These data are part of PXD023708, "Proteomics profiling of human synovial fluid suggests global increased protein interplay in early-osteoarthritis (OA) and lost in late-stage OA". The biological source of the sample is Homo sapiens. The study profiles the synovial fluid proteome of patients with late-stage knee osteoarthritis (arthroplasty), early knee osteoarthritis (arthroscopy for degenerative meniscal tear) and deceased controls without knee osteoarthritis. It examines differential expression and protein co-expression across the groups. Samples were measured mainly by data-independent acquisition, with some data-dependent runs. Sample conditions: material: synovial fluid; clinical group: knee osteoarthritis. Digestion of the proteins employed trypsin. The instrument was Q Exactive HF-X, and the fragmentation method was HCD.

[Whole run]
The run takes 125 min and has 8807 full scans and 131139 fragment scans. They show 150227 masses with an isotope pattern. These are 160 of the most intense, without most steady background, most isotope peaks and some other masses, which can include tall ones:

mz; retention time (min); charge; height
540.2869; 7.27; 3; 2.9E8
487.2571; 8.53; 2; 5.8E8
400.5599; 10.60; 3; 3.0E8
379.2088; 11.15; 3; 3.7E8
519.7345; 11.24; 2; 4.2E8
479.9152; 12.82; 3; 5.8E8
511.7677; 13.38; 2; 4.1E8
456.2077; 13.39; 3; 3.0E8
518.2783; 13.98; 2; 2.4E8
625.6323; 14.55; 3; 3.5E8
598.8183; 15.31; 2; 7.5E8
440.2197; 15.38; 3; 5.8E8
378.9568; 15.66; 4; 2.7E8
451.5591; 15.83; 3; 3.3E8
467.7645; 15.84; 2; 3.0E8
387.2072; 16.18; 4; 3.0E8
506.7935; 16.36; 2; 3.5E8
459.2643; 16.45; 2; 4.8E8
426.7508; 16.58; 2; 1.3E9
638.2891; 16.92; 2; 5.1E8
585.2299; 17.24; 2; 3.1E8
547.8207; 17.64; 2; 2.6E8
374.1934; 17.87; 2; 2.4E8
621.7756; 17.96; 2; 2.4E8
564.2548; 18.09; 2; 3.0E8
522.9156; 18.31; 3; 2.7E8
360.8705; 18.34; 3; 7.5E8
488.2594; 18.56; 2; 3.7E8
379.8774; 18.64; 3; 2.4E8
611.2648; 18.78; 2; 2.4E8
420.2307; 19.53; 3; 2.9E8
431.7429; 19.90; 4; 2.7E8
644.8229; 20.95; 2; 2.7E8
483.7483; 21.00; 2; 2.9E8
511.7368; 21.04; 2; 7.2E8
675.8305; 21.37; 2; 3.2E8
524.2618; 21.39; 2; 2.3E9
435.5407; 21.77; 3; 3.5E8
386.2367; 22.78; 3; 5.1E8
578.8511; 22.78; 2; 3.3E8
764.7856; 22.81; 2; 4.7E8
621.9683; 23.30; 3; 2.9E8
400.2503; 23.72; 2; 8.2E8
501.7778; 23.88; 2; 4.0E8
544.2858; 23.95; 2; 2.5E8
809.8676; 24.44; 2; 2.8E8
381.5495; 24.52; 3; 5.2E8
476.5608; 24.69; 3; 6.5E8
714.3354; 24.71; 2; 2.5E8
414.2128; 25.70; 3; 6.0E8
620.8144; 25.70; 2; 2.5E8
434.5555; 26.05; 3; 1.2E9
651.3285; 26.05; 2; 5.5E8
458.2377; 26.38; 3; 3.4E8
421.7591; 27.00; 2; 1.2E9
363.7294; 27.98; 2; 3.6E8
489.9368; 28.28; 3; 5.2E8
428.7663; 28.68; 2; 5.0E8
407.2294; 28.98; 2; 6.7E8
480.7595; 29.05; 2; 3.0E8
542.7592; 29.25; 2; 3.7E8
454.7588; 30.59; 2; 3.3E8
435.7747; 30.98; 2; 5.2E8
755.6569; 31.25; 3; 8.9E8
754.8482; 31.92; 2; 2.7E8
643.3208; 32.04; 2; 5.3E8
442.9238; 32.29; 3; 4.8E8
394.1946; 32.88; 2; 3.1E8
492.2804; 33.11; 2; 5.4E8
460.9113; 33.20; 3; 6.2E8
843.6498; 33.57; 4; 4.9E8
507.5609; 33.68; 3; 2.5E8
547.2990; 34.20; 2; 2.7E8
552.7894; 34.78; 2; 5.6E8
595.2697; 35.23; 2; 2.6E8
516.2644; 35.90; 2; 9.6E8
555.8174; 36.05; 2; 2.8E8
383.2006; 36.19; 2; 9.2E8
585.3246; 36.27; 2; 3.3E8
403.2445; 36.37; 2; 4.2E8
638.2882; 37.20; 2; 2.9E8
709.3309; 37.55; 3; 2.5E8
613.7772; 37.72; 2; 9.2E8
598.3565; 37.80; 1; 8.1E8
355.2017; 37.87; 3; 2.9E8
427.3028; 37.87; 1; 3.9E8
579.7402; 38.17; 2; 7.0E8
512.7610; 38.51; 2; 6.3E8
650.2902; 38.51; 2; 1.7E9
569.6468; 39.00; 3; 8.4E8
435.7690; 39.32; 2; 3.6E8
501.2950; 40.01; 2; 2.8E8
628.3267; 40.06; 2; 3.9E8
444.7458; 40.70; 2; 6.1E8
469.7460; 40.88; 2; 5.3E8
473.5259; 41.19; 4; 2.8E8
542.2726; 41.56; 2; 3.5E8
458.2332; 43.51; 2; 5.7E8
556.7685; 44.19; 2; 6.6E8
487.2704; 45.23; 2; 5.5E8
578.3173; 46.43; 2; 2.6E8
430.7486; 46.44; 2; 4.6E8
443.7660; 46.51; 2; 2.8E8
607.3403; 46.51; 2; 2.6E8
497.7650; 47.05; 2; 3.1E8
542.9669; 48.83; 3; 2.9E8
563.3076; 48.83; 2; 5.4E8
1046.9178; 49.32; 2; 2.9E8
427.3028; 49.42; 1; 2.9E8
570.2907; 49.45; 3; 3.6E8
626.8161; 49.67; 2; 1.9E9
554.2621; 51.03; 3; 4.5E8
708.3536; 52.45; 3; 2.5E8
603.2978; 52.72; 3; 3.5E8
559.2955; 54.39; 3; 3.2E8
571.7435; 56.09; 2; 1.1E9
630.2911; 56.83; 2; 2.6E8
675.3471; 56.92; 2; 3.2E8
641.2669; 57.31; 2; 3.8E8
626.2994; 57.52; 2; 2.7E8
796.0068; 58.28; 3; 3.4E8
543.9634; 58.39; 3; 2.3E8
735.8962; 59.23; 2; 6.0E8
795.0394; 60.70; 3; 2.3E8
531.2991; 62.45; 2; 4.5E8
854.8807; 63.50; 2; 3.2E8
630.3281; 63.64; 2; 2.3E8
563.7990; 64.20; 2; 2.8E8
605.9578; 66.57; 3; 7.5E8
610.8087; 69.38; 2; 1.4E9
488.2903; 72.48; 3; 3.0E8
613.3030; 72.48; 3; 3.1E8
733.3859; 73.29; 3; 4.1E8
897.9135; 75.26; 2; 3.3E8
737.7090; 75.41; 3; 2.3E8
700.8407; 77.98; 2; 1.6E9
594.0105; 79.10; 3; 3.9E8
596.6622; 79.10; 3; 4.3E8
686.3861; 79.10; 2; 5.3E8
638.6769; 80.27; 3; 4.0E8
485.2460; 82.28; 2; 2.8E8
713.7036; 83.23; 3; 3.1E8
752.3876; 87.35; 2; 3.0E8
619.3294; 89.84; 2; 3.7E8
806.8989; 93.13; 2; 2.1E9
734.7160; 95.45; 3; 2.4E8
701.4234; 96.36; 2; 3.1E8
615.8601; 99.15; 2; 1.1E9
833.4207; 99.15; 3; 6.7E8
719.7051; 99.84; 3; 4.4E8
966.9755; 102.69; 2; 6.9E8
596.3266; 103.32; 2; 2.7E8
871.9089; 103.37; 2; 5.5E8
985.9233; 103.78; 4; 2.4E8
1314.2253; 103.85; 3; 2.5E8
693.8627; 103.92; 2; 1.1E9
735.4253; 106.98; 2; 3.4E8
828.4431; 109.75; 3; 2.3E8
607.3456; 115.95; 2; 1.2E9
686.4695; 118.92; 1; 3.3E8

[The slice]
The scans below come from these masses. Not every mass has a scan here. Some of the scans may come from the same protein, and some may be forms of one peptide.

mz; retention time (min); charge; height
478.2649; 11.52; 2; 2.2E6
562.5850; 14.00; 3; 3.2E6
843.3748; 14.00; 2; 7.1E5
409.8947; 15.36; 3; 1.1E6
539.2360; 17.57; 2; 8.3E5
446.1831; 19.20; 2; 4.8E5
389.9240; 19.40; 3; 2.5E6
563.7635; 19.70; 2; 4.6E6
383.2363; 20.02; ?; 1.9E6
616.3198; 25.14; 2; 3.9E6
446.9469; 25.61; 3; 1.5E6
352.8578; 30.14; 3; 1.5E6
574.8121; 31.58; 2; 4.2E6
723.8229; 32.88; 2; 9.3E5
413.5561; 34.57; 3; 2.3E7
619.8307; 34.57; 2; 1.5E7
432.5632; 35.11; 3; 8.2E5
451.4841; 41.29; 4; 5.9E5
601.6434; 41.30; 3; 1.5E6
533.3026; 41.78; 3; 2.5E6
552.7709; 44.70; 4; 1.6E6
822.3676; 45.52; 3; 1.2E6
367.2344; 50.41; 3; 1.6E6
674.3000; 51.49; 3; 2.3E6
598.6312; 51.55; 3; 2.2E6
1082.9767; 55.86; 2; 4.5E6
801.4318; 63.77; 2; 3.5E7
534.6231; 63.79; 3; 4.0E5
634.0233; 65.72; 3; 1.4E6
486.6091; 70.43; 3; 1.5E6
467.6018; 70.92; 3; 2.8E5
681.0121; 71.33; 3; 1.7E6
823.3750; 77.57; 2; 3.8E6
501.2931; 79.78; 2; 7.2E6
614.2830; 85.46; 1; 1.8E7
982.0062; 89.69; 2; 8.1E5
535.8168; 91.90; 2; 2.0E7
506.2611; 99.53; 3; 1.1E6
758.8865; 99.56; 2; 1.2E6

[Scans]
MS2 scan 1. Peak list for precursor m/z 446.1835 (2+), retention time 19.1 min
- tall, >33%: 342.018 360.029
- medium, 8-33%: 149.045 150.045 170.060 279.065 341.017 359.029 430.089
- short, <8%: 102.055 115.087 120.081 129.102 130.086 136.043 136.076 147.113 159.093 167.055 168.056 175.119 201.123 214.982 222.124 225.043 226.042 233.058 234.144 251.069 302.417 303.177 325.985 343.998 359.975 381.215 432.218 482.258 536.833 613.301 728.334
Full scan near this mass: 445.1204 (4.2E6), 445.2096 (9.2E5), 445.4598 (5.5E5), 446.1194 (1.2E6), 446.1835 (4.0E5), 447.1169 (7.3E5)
Top candidate: M(ox)DM(ox)TFSK
Confidence in the match: 90%
Protein: Apolipoprotein B-100 (APOB, P04114)
Labelled peaks:
- y1-H2O, 129.102
- y1-NH3, 130.086
- y2, 234.144
- y4, 482.258
- y1, 147.113
- imm F, 120.081
- y3, 381.215

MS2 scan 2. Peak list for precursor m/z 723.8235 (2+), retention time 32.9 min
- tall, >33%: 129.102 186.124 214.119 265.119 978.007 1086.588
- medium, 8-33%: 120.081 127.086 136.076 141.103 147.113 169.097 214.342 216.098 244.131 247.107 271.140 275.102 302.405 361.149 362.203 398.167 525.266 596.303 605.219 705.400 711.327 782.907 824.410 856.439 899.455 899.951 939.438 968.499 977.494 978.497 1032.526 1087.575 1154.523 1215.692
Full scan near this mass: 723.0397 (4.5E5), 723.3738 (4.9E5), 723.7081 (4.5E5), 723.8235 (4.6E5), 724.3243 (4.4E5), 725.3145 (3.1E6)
Top candidate: EYSQDLDAYNTK
Confidence in the match: 99%
Protein: Apolipoprotein B-100 (APOB, P04114)
Labelled peaks:
- y1-H2O, 129.102
- a2, 265.119
- y8, 939.438
- y6, 711.327
- imm Y, 136.076
- y5, 596.303
- y3, 362.203
- y10, 1154.523
- y7, 824.410
- y4, 525.266
- b5-H2O, 605.219
- y1, 147.113
- b2-H2O, 275.102

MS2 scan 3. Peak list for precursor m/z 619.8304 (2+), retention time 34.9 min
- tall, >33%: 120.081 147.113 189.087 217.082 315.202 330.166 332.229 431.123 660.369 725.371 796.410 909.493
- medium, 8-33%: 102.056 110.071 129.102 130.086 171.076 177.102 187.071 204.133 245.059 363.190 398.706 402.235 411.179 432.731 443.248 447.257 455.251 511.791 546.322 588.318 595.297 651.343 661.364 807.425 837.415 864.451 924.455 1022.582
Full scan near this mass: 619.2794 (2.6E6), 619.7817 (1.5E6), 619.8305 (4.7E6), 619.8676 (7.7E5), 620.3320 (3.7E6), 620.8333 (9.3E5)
Top candidate: SEILAHWSPAK
Confidence in the match: 99%
Protein: Apolipoprotein B-100 (APOB, P04114)
Labelled peaks:
- b2, 217.082
- y7, 796.410
- b3, 330.166
- y8, 909.493
- a2, 189.087
- y6, 725.371
- y1, 147.113
- y3, 315.202
- y4, 402.235
- y5, 588.318
- y1-H2O, 129.102
- y1-NH3, 130.086
- y9^2, 511.791
- imm H, 110.071
- y9, 1022.582
- y8^2, 455.251
- b8, 924.455
- imm E, 102.056
- b6, 651.343
- b4, 443.248
- y7^2, 398.706
- y6^2, 363.190
- internal HWS, 411.179

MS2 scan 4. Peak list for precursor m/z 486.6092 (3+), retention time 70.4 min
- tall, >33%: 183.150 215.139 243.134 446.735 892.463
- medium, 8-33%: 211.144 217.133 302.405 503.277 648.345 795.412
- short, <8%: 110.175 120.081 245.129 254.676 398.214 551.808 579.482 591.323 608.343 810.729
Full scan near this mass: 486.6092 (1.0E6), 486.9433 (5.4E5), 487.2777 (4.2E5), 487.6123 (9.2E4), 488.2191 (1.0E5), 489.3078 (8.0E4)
Top candidate: IEIPLPFGGK(cam)SSR
Confidence in the match: 70%
Next best: another sequence or form (prob. 30%)
Protein: Apolipoprotein B-100 (APOB, P04114), if the peptide is right
Labelled peaks:
- y8^2, 446.735
- b2, 243.134
- y8, 892.463
- internal IP-CO, 183.150
- a2, 215.139
- y6, 648.345
- internal IP, 211.144
- y7, 795.412
- y9^2, 503.277
- y2-NH3, 245.129
- y10^2, 551.808
- y11^2, 608.343
- y5, 591.323
- y7^2, 398.214
- imm F, 120.081

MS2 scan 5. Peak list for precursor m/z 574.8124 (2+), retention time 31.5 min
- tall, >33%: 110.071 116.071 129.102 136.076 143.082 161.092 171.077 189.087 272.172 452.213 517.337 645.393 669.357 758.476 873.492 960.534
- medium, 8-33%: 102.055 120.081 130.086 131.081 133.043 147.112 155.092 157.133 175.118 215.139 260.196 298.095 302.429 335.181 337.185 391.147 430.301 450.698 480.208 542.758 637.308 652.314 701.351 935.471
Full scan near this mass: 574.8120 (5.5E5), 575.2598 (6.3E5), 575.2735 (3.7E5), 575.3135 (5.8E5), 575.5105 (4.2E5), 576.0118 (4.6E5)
Top candidate: STSDLQSGIIK
Confidence in the match: 99%
Protein: Apolipoprotein B-100 (APOB, P04114)
Labelled peaks:
- y9, 960.534
- a2, 161.092
- b2, 189.087
- b2-H2O, 171.077
- y5, 517.337
- y6, 645.393
- y1-H2O, 129.102
- y7, 758.476
- y2, 260.196
- y1, 147.112
- y4, 430.301
- y1-NH3, 130.086
- b4, 391.147

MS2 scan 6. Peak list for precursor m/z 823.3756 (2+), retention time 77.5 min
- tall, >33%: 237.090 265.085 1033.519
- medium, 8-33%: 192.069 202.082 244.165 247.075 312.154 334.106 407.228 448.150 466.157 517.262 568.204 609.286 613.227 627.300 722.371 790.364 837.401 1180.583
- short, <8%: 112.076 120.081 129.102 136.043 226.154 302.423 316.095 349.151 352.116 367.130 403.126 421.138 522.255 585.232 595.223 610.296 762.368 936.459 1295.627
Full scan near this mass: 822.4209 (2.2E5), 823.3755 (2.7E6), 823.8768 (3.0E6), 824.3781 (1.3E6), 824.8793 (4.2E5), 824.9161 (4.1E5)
Top candidate: M(diox)TSNFPVDLSDYPK
Confidence in the match: 90%
Protein: Apolipoprotein B-100 (APOB, P04114)
Labelled peaks:
- y9, 1033.519
- a2, 237.090
- b2, 265.085
- b5, 613.227
- y2, 244.165
- b3-H2O, 334.106
- b2-H2O, 247.075
- y5, 609.286
- y10, 1180.583
- y7, 837.401
- b4-H2O, 448.150
- y6, 722.371
- internal PVDLSD, 627.300
- b4, 466.157
- y3, 407.228
- internal PVD, 312.154
- internal SN, 202.082
- y9^2, 517.262
- y8, 936.459
- internal SNF, 349.151
- a1, 136.043
- y1-H2O, 129.102
- imm F, 120.081
- b3, 352.116
- a5, 585.232
- b5-H2O, 595.223
- y2-H2O, 226.154
- y4, 522.255

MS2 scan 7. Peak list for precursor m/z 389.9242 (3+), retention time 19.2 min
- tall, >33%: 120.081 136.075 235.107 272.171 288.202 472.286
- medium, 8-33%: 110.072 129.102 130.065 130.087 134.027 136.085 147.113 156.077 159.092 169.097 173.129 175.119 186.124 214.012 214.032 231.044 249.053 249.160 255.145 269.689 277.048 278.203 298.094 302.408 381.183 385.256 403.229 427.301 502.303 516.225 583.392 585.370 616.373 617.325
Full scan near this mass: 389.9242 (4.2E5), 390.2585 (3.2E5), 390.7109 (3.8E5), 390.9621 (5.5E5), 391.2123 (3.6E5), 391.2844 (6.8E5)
Top candidate: K(cam)IKGVISIPR
Confidence in the match: 65%
Next best: KIK(cam)GVISIPR (prob. 20%); another sequence or form (prob. 15%)
Protein: Apolipoprotein B-100 (APOB, P04114)
Labelled peaks for the leading candidate:
- y4, 472.286
- y2, 272.171
- y1, 175.119
- b5, 583.392
- y2-NH3, 255.145
- y5, 585.370
- y3, 385.256
- b3, 427.301

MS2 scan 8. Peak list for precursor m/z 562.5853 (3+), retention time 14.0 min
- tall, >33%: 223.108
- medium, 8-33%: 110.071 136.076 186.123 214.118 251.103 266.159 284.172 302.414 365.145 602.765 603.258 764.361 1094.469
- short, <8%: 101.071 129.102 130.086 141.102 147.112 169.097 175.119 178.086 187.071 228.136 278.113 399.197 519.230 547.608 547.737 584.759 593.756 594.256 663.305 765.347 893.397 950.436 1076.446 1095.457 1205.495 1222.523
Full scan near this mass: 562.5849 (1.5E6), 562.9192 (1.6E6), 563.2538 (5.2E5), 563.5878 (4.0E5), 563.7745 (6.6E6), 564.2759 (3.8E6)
Top candidate: SYNVQGSGETTYDHK
Confidence in the match: 99%
Protein: Apolipoprotein B-100 (APOB, P04114)
Labelled peaks:
- a2, 223.108
- internal NV-CO, 186.123
- imm Y, 136.076
- y2, 284.172
- y10, 1094.469
- b2, 251.103
- y6, 764.361
- y11-NH3^2, 603.258
- internal NV, 214.118
- b3, 365.145
- imm H, 110.071
- y11-H2O^2, 602.765
- y2-H2O, 266.159
- y5, 663.305
- y11-NH3, 1205.495
- internal GE, 187.071
- y3, 399.197
- y1-H2O, 129.102
- internal YN, 278.113
- y9^2, 519.230
- internal VQ, 228.136
- imm Q, 101.071
- y11, 1222.523
- y1, 147.112
- y7, 893.397
- y10-H2O, 1076.446
- y10^2, 547.737
- y1-NH3, 130.086

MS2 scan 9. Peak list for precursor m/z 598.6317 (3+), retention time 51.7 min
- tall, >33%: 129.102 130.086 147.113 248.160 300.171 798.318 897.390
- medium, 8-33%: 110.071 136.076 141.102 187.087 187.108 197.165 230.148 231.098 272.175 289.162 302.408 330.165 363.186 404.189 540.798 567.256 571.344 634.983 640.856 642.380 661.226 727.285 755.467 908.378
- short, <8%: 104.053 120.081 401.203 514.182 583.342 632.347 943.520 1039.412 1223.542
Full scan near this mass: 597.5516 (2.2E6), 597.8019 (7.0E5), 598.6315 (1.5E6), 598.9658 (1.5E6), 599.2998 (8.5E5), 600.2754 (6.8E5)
Top candidate: KITEVALMGHLSC(triox)DTK
Confidence in the match: 90%
Protein: Apolipoprotein B-100 (APOB, P04114)
Labelled peaks:
- y1-H2O, 129.102
- y2, 248.160
- y1, 147.113
- y1-NH3, 130.086
- y3, 363.186
- imm H, 110.071
- b10^2, 540.798
- y8, 908.378
- b6, 642.380
- b12^2, 640.856
- internal TEV, 330.165
- b5, 571.344
- y2-H2O, 230.148
- b7, 755.467
- internal TEVA, 401.203
- b9, 943.520
- b12-NH3^2, 632.347
- y4, 514.182
- y9, 1039.412
- y11, 1223.542
- imm M, 104.053

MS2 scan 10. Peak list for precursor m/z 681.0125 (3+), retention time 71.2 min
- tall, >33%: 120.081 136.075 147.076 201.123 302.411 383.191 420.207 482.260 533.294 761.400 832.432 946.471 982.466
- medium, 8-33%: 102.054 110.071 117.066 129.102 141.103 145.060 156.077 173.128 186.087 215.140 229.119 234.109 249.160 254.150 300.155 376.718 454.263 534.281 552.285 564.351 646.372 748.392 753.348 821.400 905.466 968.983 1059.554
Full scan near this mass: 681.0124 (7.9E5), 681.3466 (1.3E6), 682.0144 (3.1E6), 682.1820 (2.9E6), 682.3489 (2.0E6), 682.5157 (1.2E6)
Top candidate: SGSLNSHGLELNADILGTDK
Confidence in the match: 99%
Protein: Apolipoprotein B-100 (APOB, P04114)
Labelled peaks:
- y7, 761.400
- b10, 982.466
- y5, 533.294
- y4, 420.207
- y8, 832.432
- y9, 946.471
- b2, 145.060
- y6, 646.372
- y1-H2O, 129.102
- imm H, 110.071
- internal GLE, 300.155
- y14^2, 748.392
- y10, 1059.554
- y17^2, 905.466
- imm E, 102.054
- a2, 117.066
- y19-NH3^2, 968.983

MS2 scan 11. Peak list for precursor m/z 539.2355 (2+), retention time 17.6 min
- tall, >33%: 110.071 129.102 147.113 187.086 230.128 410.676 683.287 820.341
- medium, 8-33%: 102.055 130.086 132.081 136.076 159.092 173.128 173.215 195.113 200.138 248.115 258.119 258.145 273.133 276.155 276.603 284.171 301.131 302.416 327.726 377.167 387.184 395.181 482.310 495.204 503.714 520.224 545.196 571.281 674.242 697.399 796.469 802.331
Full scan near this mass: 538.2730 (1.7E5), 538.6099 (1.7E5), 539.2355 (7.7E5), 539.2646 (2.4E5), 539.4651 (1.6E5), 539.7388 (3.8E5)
Top candidate: AWHYDEEK
Confidence in the match: 99%
Protein: Apolipoprotein B-100 (APOB, P04114)
Labelled peaks:
- y6^2, 410.676
- imm H, 110.071
- y6, 820.341
- y5, 683.287
- y1-H2O, 129.102
- y1, 147.113
- a2, 230.128
- y1-NH3, 130.086
- b3, 395.181
- internal HYDE, 545.196
- y2-H2O, 258.145
- y4, 520.224
- y2, 276.155
- y7-NH3^2, 495.204
- internal HY-CO, 273.133
- internal HY, 301.131
- imm Y, 136.076
- imm W, 159.092
- y3-H2O, 387.184
- y7^2, 503.714
- imm E, 102.055
- b3-H2O, 377.167

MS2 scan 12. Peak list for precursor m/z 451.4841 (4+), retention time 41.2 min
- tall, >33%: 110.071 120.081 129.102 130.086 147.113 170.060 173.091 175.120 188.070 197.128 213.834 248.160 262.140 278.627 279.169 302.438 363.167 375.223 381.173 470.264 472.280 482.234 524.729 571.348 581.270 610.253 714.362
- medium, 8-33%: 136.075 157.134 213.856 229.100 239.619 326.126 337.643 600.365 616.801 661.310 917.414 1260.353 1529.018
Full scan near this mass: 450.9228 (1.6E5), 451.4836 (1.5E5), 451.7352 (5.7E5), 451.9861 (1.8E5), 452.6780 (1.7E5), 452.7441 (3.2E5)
Relative to scan 9, this peptide measures about 9.03 Da heavier. The peaks in common include that scan's b5, y1 and y2. Shifted by that mass: scan 9's y8 to 917.414.
Top candidate: KITEVALMGHLSC(cam)DTK
Confidence in the match: 99%
Protein: Apolipoprotein B-100 (APOB, P04114)
Labelled peaks:
- y1-H2O, 129.102
- y2, 248.160
- y1, 147.113
- y10^2, 581.270
- imm H, 110.071
- b4, 472.280
- b5, 571.348
- y3-H2O^2, 173.091
- y9^2, 524.729
- y5, 610.253
- y1-NH3, 130.086
- y8, 917.414
- internal MGH, 326.126
- y11^2, 616.801

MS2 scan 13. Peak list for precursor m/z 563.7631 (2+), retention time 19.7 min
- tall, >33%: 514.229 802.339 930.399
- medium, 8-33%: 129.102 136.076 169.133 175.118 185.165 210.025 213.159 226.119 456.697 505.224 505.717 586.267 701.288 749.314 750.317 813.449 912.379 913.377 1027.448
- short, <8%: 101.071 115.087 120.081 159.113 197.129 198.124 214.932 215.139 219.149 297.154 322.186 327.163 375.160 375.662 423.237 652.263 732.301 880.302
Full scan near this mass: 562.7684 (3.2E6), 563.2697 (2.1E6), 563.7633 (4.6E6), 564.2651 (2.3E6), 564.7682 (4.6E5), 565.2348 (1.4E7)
Top candidate: VPQTDM(diox)TFR
Confidence in the match: 90%
Protein: Apolipoprotein B-100 (APOB, P04114)
Labelled peaks:
- y8^2, 514.229
- y6, 802.339
- y7, 930.399
- y7-NH3, 913.377
- y8-NH3^2, 505.717
- internal PQ, 226.119
- y8-H2O^2, 505.224
- y8, 1027.448
- y7-H2O^2, 456.697
- a2, 169.133
- y5, 701.288
- y7-H2O, 912.379
- y4, 586.267
- y1, 175.118
- internal PQ-CO, 198.124
- b2, 197.129
- imm F, 120.081
- internal PQT, 327.163
- y3, 423.237
- imm Q, 101.071
- y2, 322.186

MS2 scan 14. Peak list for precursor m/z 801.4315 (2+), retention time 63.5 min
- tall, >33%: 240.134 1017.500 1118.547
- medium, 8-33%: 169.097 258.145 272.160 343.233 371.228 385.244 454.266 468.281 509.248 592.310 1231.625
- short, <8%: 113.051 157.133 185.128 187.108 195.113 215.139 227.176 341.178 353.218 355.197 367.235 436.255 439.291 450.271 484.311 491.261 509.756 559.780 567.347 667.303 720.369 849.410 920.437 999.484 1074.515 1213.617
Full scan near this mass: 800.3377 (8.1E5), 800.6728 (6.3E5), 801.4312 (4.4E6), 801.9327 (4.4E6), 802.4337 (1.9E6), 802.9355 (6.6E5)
Top candidate: VSALLTPAEQTGTWK
Confidence in the match: 99%
Protein: Apolipoprotein B-100 (APOB, P04114)
Labelled peaks:
- y9, 1017.500
- y10, 1118.547
- b3-H2O, 240.134
- b3, 258.145
- internal SAL, 272.160
- y11, 1231.625
- b4, 371.228
- a4, 343.233
- internal SALL, 385.244
- b2-H2O, 169.097
- y9^2, 509.248
- y5, 592.310
- y4, 491.261
- b6-H2O, 567.347
- y8, 920.437
- b5, 484.311
- y7, 849.410
- y6, 720.369
- b2, 187.108
- y9-H2O, 999.484
- internal LL, 227.176
- internal AL, 185.128
- internal LT, 215.139
- internal AL-CO, 157.133
- y11-H2O, 1213.617
- y10^2, 559.780
- b4-H2O, 353.218

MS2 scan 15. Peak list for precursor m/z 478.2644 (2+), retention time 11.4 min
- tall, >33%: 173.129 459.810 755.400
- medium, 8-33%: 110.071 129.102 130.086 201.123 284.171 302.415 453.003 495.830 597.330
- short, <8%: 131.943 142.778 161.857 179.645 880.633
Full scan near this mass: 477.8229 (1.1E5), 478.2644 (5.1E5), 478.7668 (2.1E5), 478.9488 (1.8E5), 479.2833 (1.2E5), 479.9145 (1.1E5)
Top candidate: SISAALEHK
Confidence in the match: 75%
Next best: another sequence or form (prob. 25%)
Protein: Apolipoprotein B-100 (APOB, P04114), if the peptide is right
Labelled peaks:
- a2, 173.129
- y7, 755.400
- imm H, 110.071
- b2, 201.123
- y2, 284.171
- y1-H2O, 129.102
- y5, 597.330
- y1-NH3, 130.086

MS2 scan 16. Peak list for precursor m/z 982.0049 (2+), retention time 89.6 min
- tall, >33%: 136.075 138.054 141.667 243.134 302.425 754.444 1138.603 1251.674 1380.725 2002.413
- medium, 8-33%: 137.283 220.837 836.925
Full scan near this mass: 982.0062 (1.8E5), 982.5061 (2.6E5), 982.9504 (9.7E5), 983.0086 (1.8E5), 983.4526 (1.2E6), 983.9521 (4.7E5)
Top candidate: LELELRPTGEIEQYSVS
Confidence in the match: 90%
Protein: Apolipoprotein B-100 (APOB, P04114)
Labelled peaks:
- b10, 1138.603
- imm Y, 136.075
- b2, 243.134
- b12, 1380.725
- b11, 1251.674
- b6, 754.444

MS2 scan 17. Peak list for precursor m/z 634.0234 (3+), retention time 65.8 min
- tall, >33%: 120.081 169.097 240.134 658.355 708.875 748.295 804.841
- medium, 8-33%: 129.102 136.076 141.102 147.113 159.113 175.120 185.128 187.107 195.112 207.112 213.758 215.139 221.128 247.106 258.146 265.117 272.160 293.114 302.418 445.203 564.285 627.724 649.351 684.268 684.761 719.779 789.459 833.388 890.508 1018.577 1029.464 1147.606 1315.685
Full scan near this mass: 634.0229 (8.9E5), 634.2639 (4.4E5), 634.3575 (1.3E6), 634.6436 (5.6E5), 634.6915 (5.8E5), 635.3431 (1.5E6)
Compared with scan 14, this peptide measures about 298.20 Da heavier. The peaks in common include scan 14's b2 and b3. Moved by the same mass: scan 14's y4 to 789.459 (y6 here), y5 to 890.508 (y7 here), y6 to 1018.577 (y8 here), y7 to 1147.606 (y9 here), y9 to 1315.685 (y11 here).
Top candidate: VSALLTPAEQTGTWK(cam)LK
Confidence in the match: 70%
Next best: another sequence or form (prob. 30%)
Protein: Apolipoprotein B-100 (APOB, P04114), if the peptide is right
Labelled peaks:
- y11^2, 658.355
- b2-H2O, 169.097
- b3-H2O, 240.134
- y12^2, 708.875
- y11, 1315.685
- b2, 187.107
- a2, 159.113
- internal SAL, 272.160
- y7, 890.508
- y1, 147.113
- b3, 258.146
- y9, 1147.606
- y11-H2O^2, 649.351
- internal LT, 215.139
- y1-H2O, 129.102
- y6, 789.459
- y8, 1018.577
- internal AL, 185.128

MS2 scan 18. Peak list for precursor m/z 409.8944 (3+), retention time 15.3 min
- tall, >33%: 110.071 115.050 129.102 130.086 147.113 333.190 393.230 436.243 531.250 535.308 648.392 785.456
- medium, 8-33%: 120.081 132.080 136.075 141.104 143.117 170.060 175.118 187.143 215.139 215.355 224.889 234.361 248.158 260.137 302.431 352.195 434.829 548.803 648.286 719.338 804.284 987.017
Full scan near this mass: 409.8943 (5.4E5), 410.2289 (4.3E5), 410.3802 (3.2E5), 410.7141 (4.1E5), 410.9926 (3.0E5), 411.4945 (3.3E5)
Top candidate: GGNTLHLVSTTK
Confidence in the match: 99%
Protein: Apolipoprotein B-100 (APOB, P04114)
Labelled peaks:
- y1-H2O, 129.102
- imm H, 110.071
- y1-NH3, 130.086
- y6, 648.392
- b2, 115.050
- y5, 535.308
- y1, 147.113
- y7^2, 393.230
- y4, 436.243
- y7, 785.456
- y10-NH3^2, 548.803
- internal TL-CO, 187.143
- internal TL, 215.139
- internal TLH, 352.195
- y2, 248.158

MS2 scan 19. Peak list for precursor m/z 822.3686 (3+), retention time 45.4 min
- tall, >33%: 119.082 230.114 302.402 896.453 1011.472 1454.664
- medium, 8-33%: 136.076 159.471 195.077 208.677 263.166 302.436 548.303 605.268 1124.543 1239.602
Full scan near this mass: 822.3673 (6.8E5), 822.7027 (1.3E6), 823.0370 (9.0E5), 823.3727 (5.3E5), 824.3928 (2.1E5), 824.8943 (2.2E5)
Top candidate: TQFNNNEYSQDLDAYNTK(cam)DK
Confidence in the match: 35%
Next best: another sequence or form (prob. 65%)
Protein: Apolipoprotein B-100 (APOB, P04114), if the peptide is right
Labelled peaks:
- b2, 230.114
- y8, 1011.472
- y7, 896.453
- y12, 1454.664
- imm Y, 136.076
- y4, 548.303
- y9, 1124.543
- y10, 1239.602
- b5, 605.268

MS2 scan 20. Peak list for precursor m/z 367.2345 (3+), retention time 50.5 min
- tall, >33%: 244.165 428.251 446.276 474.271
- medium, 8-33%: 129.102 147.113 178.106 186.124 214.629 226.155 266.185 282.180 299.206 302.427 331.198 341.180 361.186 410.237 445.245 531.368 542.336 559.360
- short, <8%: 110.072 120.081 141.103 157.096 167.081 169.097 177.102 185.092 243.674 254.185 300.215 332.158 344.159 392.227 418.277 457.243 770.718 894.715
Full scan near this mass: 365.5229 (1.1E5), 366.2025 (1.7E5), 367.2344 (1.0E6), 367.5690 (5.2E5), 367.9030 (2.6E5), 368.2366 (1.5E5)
Top candidate: LK(cam)FIIPSPK
Confidence in the match: 60%
Next best: (cam)-LKFIIPSPK (prob. 15%); another sequence or form (prob. 25%)
Protein: Apolipoprotein B-100 (APOB, P04114), if the peptide is right
Labelled peaks for the leading candidate:
- y2, 244.165
- y4, 428.251
- b3, 446.276
- b4, 559.360
- y3, 331.198
- b2-NH3, 282.180
- y4-H2O, 410.237
- y1, 147.113
- y4^2, 214.629
- y2-H2O, 226.155
- y1-H2O, 129.102
- b2, 299.206
- a4, 531.368
- b4-NH3, 542.336
- b2-H2O^2, 141.103
- y3-H2O^2, 157.096
- internal PS, 185.092
- internal PS-H2O, 167.081
- imm F, 120.081
- a3, 418.277

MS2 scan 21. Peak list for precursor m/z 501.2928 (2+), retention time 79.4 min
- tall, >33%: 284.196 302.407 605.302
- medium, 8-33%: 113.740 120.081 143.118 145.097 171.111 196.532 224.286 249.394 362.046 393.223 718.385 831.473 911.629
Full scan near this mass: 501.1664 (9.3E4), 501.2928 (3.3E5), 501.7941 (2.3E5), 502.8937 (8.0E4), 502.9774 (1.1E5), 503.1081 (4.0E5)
Top candidate: GIIIPDFAR
Confidence in the match: 99%
Protein: Apolipoprotein B-100 (APOB, P04114)
Labelled peaks:
- y5, 605.302
- b3, 284.196
- y7, 831.473
- a2, 143.118
- y6, 718.385
- y3, 393.223
- imm F, 120.081
- b2, 171.111

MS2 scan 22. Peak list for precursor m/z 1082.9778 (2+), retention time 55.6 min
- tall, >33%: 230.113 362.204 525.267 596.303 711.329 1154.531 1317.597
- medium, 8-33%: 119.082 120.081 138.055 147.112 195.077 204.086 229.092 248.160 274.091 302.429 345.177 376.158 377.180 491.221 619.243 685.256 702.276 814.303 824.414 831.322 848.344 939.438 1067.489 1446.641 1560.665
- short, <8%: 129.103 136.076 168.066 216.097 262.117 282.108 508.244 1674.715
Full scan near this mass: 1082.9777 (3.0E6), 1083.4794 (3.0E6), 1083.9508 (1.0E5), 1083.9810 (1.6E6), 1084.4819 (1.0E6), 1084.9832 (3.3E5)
Relative to scan 2, this peptide measures about 718.31 Da heavier. Recurring here: that scan's y1, y3, y4, y5, y6, y7, y8 and y10.
Top candidate: TQFNNNEYSQDLDAYNTK
Confidence in the match: 99%
Protein: Apolipoprotein B-100 (APOB, P04114)
Labelled peaks:
- b2, 230.113
- y10, 1154.531
- y11, 1317.597
- y5, 596.303
- y3, 362.204
- y4, 525.267
- y6, 711.329
- y8, 939.438
- y2, 248.160
- y7, 824.414
- y9, 1067.489
- imm F, 120.081
- b3, 377.180
- y12, 1446.641
- b7-NH3, 831.322
- y3-NH3, 345.177
- b7, 848.344
- y13, 1560.665
- y1, 147.112
- internal FNN, 376.158
- internal NN, 229.092
- b4, 491.221
- b6-NH3, 702.276
- y4-NH3, 508.244
- y1-H2O, 129.103
- internal FN, 262.117
- imm Y, 136.076
- internal SQ, 216.097
- y14, 1674.715

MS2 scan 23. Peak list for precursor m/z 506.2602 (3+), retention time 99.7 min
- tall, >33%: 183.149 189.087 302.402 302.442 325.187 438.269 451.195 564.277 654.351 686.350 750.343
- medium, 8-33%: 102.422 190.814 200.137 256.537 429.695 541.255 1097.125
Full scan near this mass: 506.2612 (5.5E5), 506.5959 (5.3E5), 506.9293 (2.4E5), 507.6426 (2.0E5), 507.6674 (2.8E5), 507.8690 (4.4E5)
Top candidate: SEPINIIDALEM(ox)R
Confidence in the match: 90%
Protein: Apolipoprotein B-100 (APOB, P04114)
Labelled peaks:
- y6, 750.343
- internal PIN, 325.187
- a2, 189.087
- b6, 654.351
- y3, 451.195
- internal PINI, 438.269
- y4, 564.277
- b5, 541.255

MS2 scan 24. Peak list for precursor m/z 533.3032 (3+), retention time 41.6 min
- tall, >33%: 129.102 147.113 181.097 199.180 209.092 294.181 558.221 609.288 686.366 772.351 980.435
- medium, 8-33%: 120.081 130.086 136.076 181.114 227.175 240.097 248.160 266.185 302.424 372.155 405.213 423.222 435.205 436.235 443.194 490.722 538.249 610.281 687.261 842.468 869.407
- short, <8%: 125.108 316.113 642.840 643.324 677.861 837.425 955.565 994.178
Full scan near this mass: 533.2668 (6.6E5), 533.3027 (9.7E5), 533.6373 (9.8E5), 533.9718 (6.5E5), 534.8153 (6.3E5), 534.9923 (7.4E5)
Relative to scan 18, this peptide measures about 370.23 Da heavier. The peaks in common include scan 18's y1, y2 and y4.
Top candidate: LLSGGNTLH(cam)LVSTTK
Confidence in the match: 70%
Next best: another sequence or form (prob. 30%)
Protein: Apolipoprotein B-100 (APOB, P04114), if the peptide is right
Labelled peaks:
- a2, 199.180
- y1, 147.113
- y13^2, 686.366
- y1-H2O, 129.102
- y1-NH3, 130.086
- b2, 227.175
- y7, 842.468
- y4, 436.235
- y2, 248.160
- y12^2, 642.840
- y13-NH3^2, 677.861
- y8, 955.565

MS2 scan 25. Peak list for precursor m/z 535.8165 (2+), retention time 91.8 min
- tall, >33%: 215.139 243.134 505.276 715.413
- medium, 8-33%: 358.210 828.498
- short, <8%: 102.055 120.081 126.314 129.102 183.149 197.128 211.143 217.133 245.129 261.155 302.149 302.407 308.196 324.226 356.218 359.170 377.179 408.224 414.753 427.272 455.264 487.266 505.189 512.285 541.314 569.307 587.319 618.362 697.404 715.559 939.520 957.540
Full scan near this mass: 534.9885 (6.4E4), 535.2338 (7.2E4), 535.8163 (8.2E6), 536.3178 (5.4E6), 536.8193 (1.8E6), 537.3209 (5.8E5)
Top candidate: IEIPLPFGGK
Confidence in the match: 99%
Protein: Apolipoprotein B-100 (APOB, P04114)
Labelled peaks:
- b2, 243.134
- y5, 505.276
- y7, 715.413
- a2, 215.139
- y8, 828.498
- y7^2, 358.210
- y3, 261.155
- internal IP-CO, 183.149
- internal IP, 211.143
- y6, 618.362
- y4, 408.224
- b3, 356.218
- y9, 957.540
- internal PFGG, 359.170
- internal PFG, 302.149
- y8^2, 414.753
- internal PLPFG, 512.285
- internal PF, 245.129
- internal PLP, 308.196
- internal PF-CO, 217.133
- imm E, 102.055
- internal PLPFGG, 569.307
- internal PLPF, 455.264
- internal IPL, 324.226
- y1-H2O, 129.102
- imm F, 120.081

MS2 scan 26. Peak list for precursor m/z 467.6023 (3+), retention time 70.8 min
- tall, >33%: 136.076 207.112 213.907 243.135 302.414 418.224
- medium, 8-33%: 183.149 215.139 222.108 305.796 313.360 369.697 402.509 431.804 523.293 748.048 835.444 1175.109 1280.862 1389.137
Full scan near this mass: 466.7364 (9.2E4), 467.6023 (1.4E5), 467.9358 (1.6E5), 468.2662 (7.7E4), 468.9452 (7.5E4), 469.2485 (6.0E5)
Relative to scan 25, the neutral mass is about 330.17 Da heavier. Shared peaks include that scan's b2. Moved by the same mass, divided by the ion's charge: scan 25's y5 to 835.444 (y8 here), y7^2 to 523.293 (y10^2 here).
Top candidate: IEIPLPFGGKSSR
Confidence in the match: 90%
Protein: Apolipoprotein B-100 (APOB, P04114)
Labelled peaks:
- y8^2, 418.224
- b2, 243.135
- y10^2, 523.293
- a2, 215.139
- y8, 835.444
- y7^2, 369.697

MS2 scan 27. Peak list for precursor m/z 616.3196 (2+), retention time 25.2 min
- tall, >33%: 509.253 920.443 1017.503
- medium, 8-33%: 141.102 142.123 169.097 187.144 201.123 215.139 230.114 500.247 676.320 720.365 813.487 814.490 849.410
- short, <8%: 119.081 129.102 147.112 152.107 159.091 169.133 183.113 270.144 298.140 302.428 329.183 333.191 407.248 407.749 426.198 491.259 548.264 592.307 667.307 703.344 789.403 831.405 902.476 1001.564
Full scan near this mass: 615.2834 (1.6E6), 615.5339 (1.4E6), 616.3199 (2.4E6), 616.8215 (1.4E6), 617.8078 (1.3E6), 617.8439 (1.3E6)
Compared with scan 14, this peptide measures about 370.22 Da lighter. Recurring here: that scan's y4, y5, y6, y7, y8, y9 and y9^2.
Top candidate: LTPAEQTGTWK
Confidence in the match: 99%
Protein: Apolipoprotein B-100 (APOB, P04114)
Labelled peaks:
- y9^2, 509.253
- y8, 920.443
- y9, 1017.503
- y7, 849.410
- a2, 187.144
- internal PA-CO, 141.102
- internal PA, 169.097
- internal QT, 230.114
- b2, 215.139
- y9-H2O^2, 500.247
- y6, 720.365
- y4, 491.259
- y5, 592.307
- y1-H2O, 129.102
- y1, 147.112
- y2, 333.191
- y7-H2O, 831.405
- internal PAEQ, 426.198
- internal PAE, 298.140
- y6-NH3, 703.344
- imm W, 159.091
- internal TPA, 270.144

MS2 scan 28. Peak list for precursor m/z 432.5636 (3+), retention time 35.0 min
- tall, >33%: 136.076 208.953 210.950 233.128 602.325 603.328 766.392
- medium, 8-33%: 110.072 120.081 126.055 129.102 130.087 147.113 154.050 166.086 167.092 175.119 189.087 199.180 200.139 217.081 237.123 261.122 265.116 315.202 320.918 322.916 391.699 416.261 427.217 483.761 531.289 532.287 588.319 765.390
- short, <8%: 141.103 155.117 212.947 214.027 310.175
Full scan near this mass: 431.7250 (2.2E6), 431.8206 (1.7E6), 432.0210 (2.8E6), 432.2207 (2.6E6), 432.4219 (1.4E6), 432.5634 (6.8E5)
Relative to scan 3, the neutral mass is about 57.02 Da heavier. Shared peaks include that scan's b2, y1 and y3. Moved by the same mass, divided by the ion's charge: scan 3's y6^2 to 391.699, y7^2 to 427.217, y8^2 to 483.761.
Top candidate: SEILAH(cam)WSPAK
Confidence in the match: 75%
Next best: another sequence or form (prob. 25%)
Protein: Apolipoprotein B-100 (APOB, P04114), if the peptide is right
Labelled peaks:
- y1-H2O, 129.102
- y1-NH3, 130.087
- y1, 147.113
- a2, 189.087
- imm H, 110.072
- b2, 217.081
- y8^2, 483.761
- y6^2, 391.699
- y7^2, 427.217
- y2-H2O, 200.139
- y3, 315.202

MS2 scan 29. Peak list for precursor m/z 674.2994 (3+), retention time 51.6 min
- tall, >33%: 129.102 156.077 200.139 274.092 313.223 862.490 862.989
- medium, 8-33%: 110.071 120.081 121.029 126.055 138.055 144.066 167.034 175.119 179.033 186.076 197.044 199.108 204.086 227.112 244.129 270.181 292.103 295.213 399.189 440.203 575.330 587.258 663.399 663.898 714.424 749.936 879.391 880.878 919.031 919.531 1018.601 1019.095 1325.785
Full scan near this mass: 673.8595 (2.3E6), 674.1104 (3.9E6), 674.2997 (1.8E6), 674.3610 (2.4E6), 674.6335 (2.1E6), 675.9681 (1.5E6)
Top candidate: SGVQM(ox)NTNFFHESGLEAH
Confidence in the match: 60%
Next best: another sequence or form (prob. 40%)
Protein: Apolipoprotein B-100 (APOB, P04114), if the peptide is right
Labelled peaks:
- y1, 156.077
- imm H, 110.071
- imm F, 120.081
- y2, 227.112
- b3, 244.129
- y8, 879.391
- y8^2, 440.203
- y15-NH3^2, 880.878

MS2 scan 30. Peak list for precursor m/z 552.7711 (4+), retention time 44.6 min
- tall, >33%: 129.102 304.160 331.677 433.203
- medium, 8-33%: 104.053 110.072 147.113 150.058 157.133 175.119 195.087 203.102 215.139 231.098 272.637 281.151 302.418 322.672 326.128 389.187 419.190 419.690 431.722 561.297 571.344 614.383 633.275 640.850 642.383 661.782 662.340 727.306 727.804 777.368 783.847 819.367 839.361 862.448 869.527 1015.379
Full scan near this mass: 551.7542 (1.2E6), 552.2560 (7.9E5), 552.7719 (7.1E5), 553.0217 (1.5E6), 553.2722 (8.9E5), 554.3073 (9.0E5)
Against scan 9, the neutral mass is about 414.18 Da heavier. Shared peaks include scan 9's b5, b6 and b12^2. Moved by the same mass: that scan's y1 to 561.297 (y4 here), y2 to 662.340 (y5 here), y3 to 777.368 (y6 here).
Top candidate: KITEVALMGHLSC(triox)DTKEER
Confidence in the match: 90%
Protein: Apolipoprotein B-100 (APOB, P04114)
Labelled peaks:
- y3, 433.203
- y5^2, 331.677
- y2, 304.160
- y11^2, 661.782
- b6, 642.383
- y1, 175.119
- y4^2, 281.151
- y12^2 isotope, 727.804
- y10^2, 633.275
- imm H, 110.072
- b12^2, 640.850
- y12^2, 727.306
- internal TE, 231.098
- b5, 571.344
- internal GH, 195.087
- y14^2, 819.367
- internal MGH, 326.128
- y6^2, 389.187
- imm M, 104.053
- y6, 777.368
- y4-NH3^2, 272.637
- internal TE-CO, 203.102
- y5, 662.340
- y4, 561.297
- y13^2, 783.847
- y5-H2O^2, 322.672
- a6, 614.383
- internal IT, 215.139

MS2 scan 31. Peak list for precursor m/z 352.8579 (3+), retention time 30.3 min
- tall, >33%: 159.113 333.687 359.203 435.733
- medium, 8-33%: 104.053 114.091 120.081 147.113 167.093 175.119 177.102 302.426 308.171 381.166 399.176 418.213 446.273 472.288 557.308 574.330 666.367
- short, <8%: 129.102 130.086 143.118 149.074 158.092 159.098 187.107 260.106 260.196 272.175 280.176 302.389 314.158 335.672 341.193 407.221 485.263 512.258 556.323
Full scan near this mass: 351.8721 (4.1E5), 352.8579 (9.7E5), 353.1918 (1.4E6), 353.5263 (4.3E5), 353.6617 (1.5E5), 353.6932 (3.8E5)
Top candidate: SVGFH(cam)LPSR
Confidence in the match: 90%
Protein: Apolipoprotein B-100 (APOB, P04114)
Labelled peaks:
- a2, 159.113
- y5^2, 333.687
- y7^2, 435.733
- y3, 359.203
- y4, 472.288
- internal GFH(cam), 399.176
- y1, 175.119
- internal H(cam)L, 308.171
- y5, 666.367
- imm F, 120.081
- y6^2, 407.221
- b2, 187.107
- internal H(cam)L-CO, 280.176
- internal GFH(cam)L, 512.258
- y8^2, 485.263
- y1-NH3, 158.092
- y3-H2O, 341.193

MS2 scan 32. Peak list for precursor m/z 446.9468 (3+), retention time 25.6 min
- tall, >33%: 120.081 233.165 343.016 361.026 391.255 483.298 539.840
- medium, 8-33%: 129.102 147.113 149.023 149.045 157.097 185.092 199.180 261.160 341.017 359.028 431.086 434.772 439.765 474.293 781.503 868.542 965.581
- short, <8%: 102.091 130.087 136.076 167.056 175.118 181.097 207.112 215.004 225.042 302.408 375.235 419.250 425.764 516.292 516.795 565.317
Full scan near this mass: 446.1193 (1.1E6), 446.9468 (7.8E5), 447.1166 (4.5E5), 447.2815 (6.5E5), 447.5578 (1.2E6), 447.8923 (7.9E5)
Top candidate: FIIPSPK(cam)RPVK
Confidence in the match: 70%
Next best: another sequence or form (prob. 30%)
Protein: Apolipoprotein B-100 (APOB, P04114), if the peptide is right
Labelled peaks:
- y8^2, 483.298
- imm F, 120.081
- a2, 233.165
- y6^2, 391.255
- y9^2, 539.840
- y6, 781.503
- b2, 261.160
- y7^2, 434.772
- y7, 868.542
- y8-H2O^2, 474.293
- y1-H2O, 129.102
- internal PS, 185.092
- internal PS-CO, 157.097
- y8, 965.581
- y1, 147.113
- y7-H2O^2, 425.764
- y1-NH3, 130.087

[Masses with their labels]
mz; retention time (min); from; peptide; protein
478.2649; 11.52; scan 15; SISAALEHK (uncertain); APOB, if the peptide is right
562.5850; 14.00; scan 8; SYNVQGSGETTYDHK; APOB
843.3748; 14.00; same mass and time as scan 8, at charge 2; SYNVQGSGETTYDHK; APOB
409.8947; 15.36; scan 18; GGNTLHLVSTTK; APOB
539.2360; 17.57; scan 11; AWHYDEEK; APOB
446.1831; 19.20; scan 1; M(ox)DM(ox)TFSK; APOB
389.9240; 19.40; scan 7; K(cam)IKGVISIPR (site uncertain); APOB
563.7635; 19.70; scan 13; VPQTDM(diox)TFR; APOB
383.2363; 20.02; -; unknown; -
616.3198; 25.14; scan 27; LTPAEQTGTWK; APOB
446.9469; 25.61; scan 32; FIIPSPK(cam)RPVK (uncertain); APOB, if the peptide is right
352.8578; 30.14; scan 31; SVGFH(cam)LPSR; APOB
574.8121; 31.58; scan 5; STSDLQSGIIK; APOB
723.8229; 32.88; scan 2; EYSQDLDAYNTK; APOB
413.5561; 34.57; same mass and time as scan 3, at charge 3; SEILAHWSPAK; APOB
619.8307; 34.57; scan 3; SEILAHWSPAK; APOB
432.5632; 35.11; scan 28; SEILAH(cam)WSPAK (uncertain); APOB, if the peptide is right
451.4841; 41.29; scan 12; KITEVALMGHLSC(cam)DTK; APOB
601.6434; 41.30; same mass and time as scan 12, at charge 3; KITEVALMGHLSC(cam)DTK; APOB
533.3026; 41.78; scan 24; LLSGGNTLH(cam)LVSTTK (uncertain); APOB, if the peptide is right
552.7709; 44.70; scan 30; KITEVALMGHLSC(triox)DTKEER; APOB
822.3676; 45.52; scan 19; TQFNNNEYSQDLDAYNTK(cam)DK (only a guess); APOB, if the peptide is right
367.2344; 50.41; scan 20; LK(cam)FIIPSPK (uncertain); APOB, if the peptide is right
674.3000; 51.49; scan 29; SGVQM(ox)NTNFFHESGLEAH (uncertain); APOB, if the peptide is right
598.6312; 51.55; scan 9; KITEVALMGHLSC(triox)DTK; APOB
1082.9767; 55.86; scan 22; TQFNNNEYSQDLDAYNTK; APOB
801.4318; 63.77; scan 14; VSALLTPAEQTGTWK; APOB
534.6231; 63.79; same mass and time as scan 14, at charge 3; VSALLTPAEQTGTWK; APOB
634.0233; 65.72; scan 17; VSALLTPAEQTGTWK(cam)LK (uncertain); APOB, if the peptide is right
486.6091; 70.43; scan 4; IEIPLPFGGK(cam)SSR (uncertain); APOB, if the peptide is right
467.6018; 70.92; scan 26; IEIPLPFGGKSSR; APOB
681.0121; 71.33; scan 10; SGSLNSHGLELNADILGTDK; APOB
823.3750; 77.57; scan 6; M(diox)TSNFPVDLSDYPK; APOB
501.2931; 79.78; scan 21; GIIIPDFAR; APOB
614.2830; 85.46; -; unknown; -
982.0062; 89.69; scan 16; LELELRPTGEIEQYSVS; APOB
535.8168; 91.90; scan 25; IEIPLPFGGK; APOB
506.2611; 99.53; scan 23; SEPINIIDALEM(ox)R; APOB
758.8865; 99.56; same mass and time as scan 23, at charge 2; SEPINIIDALEM(ox)R; APOB

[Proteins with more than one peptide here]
- Scans 1, 2, 3, 5, 6, 7, 8, 9, 10, 11, 12, 13, 14, 16, 18, 21, 22, 23, 25, 26, 27, 30 and 31: 22 peptides of Apolipoprotein B-100 (APOB, P04114). These scans cover residues 888-896, 938-949, 1001-1017, 1100-1128, 1135-1145, 1166-1173, 1189-1202, 1216-1224, 1296-1308, 1325-1333, 1401-1415, 1546-1556, 1587-1593, 1616-1635, 1968-1982, 1985-2002 and 2031-2043 of its 4563 residues. Scans 4, 15, 17, 19, 20, 24, 28, 29 and 32 may belong here too.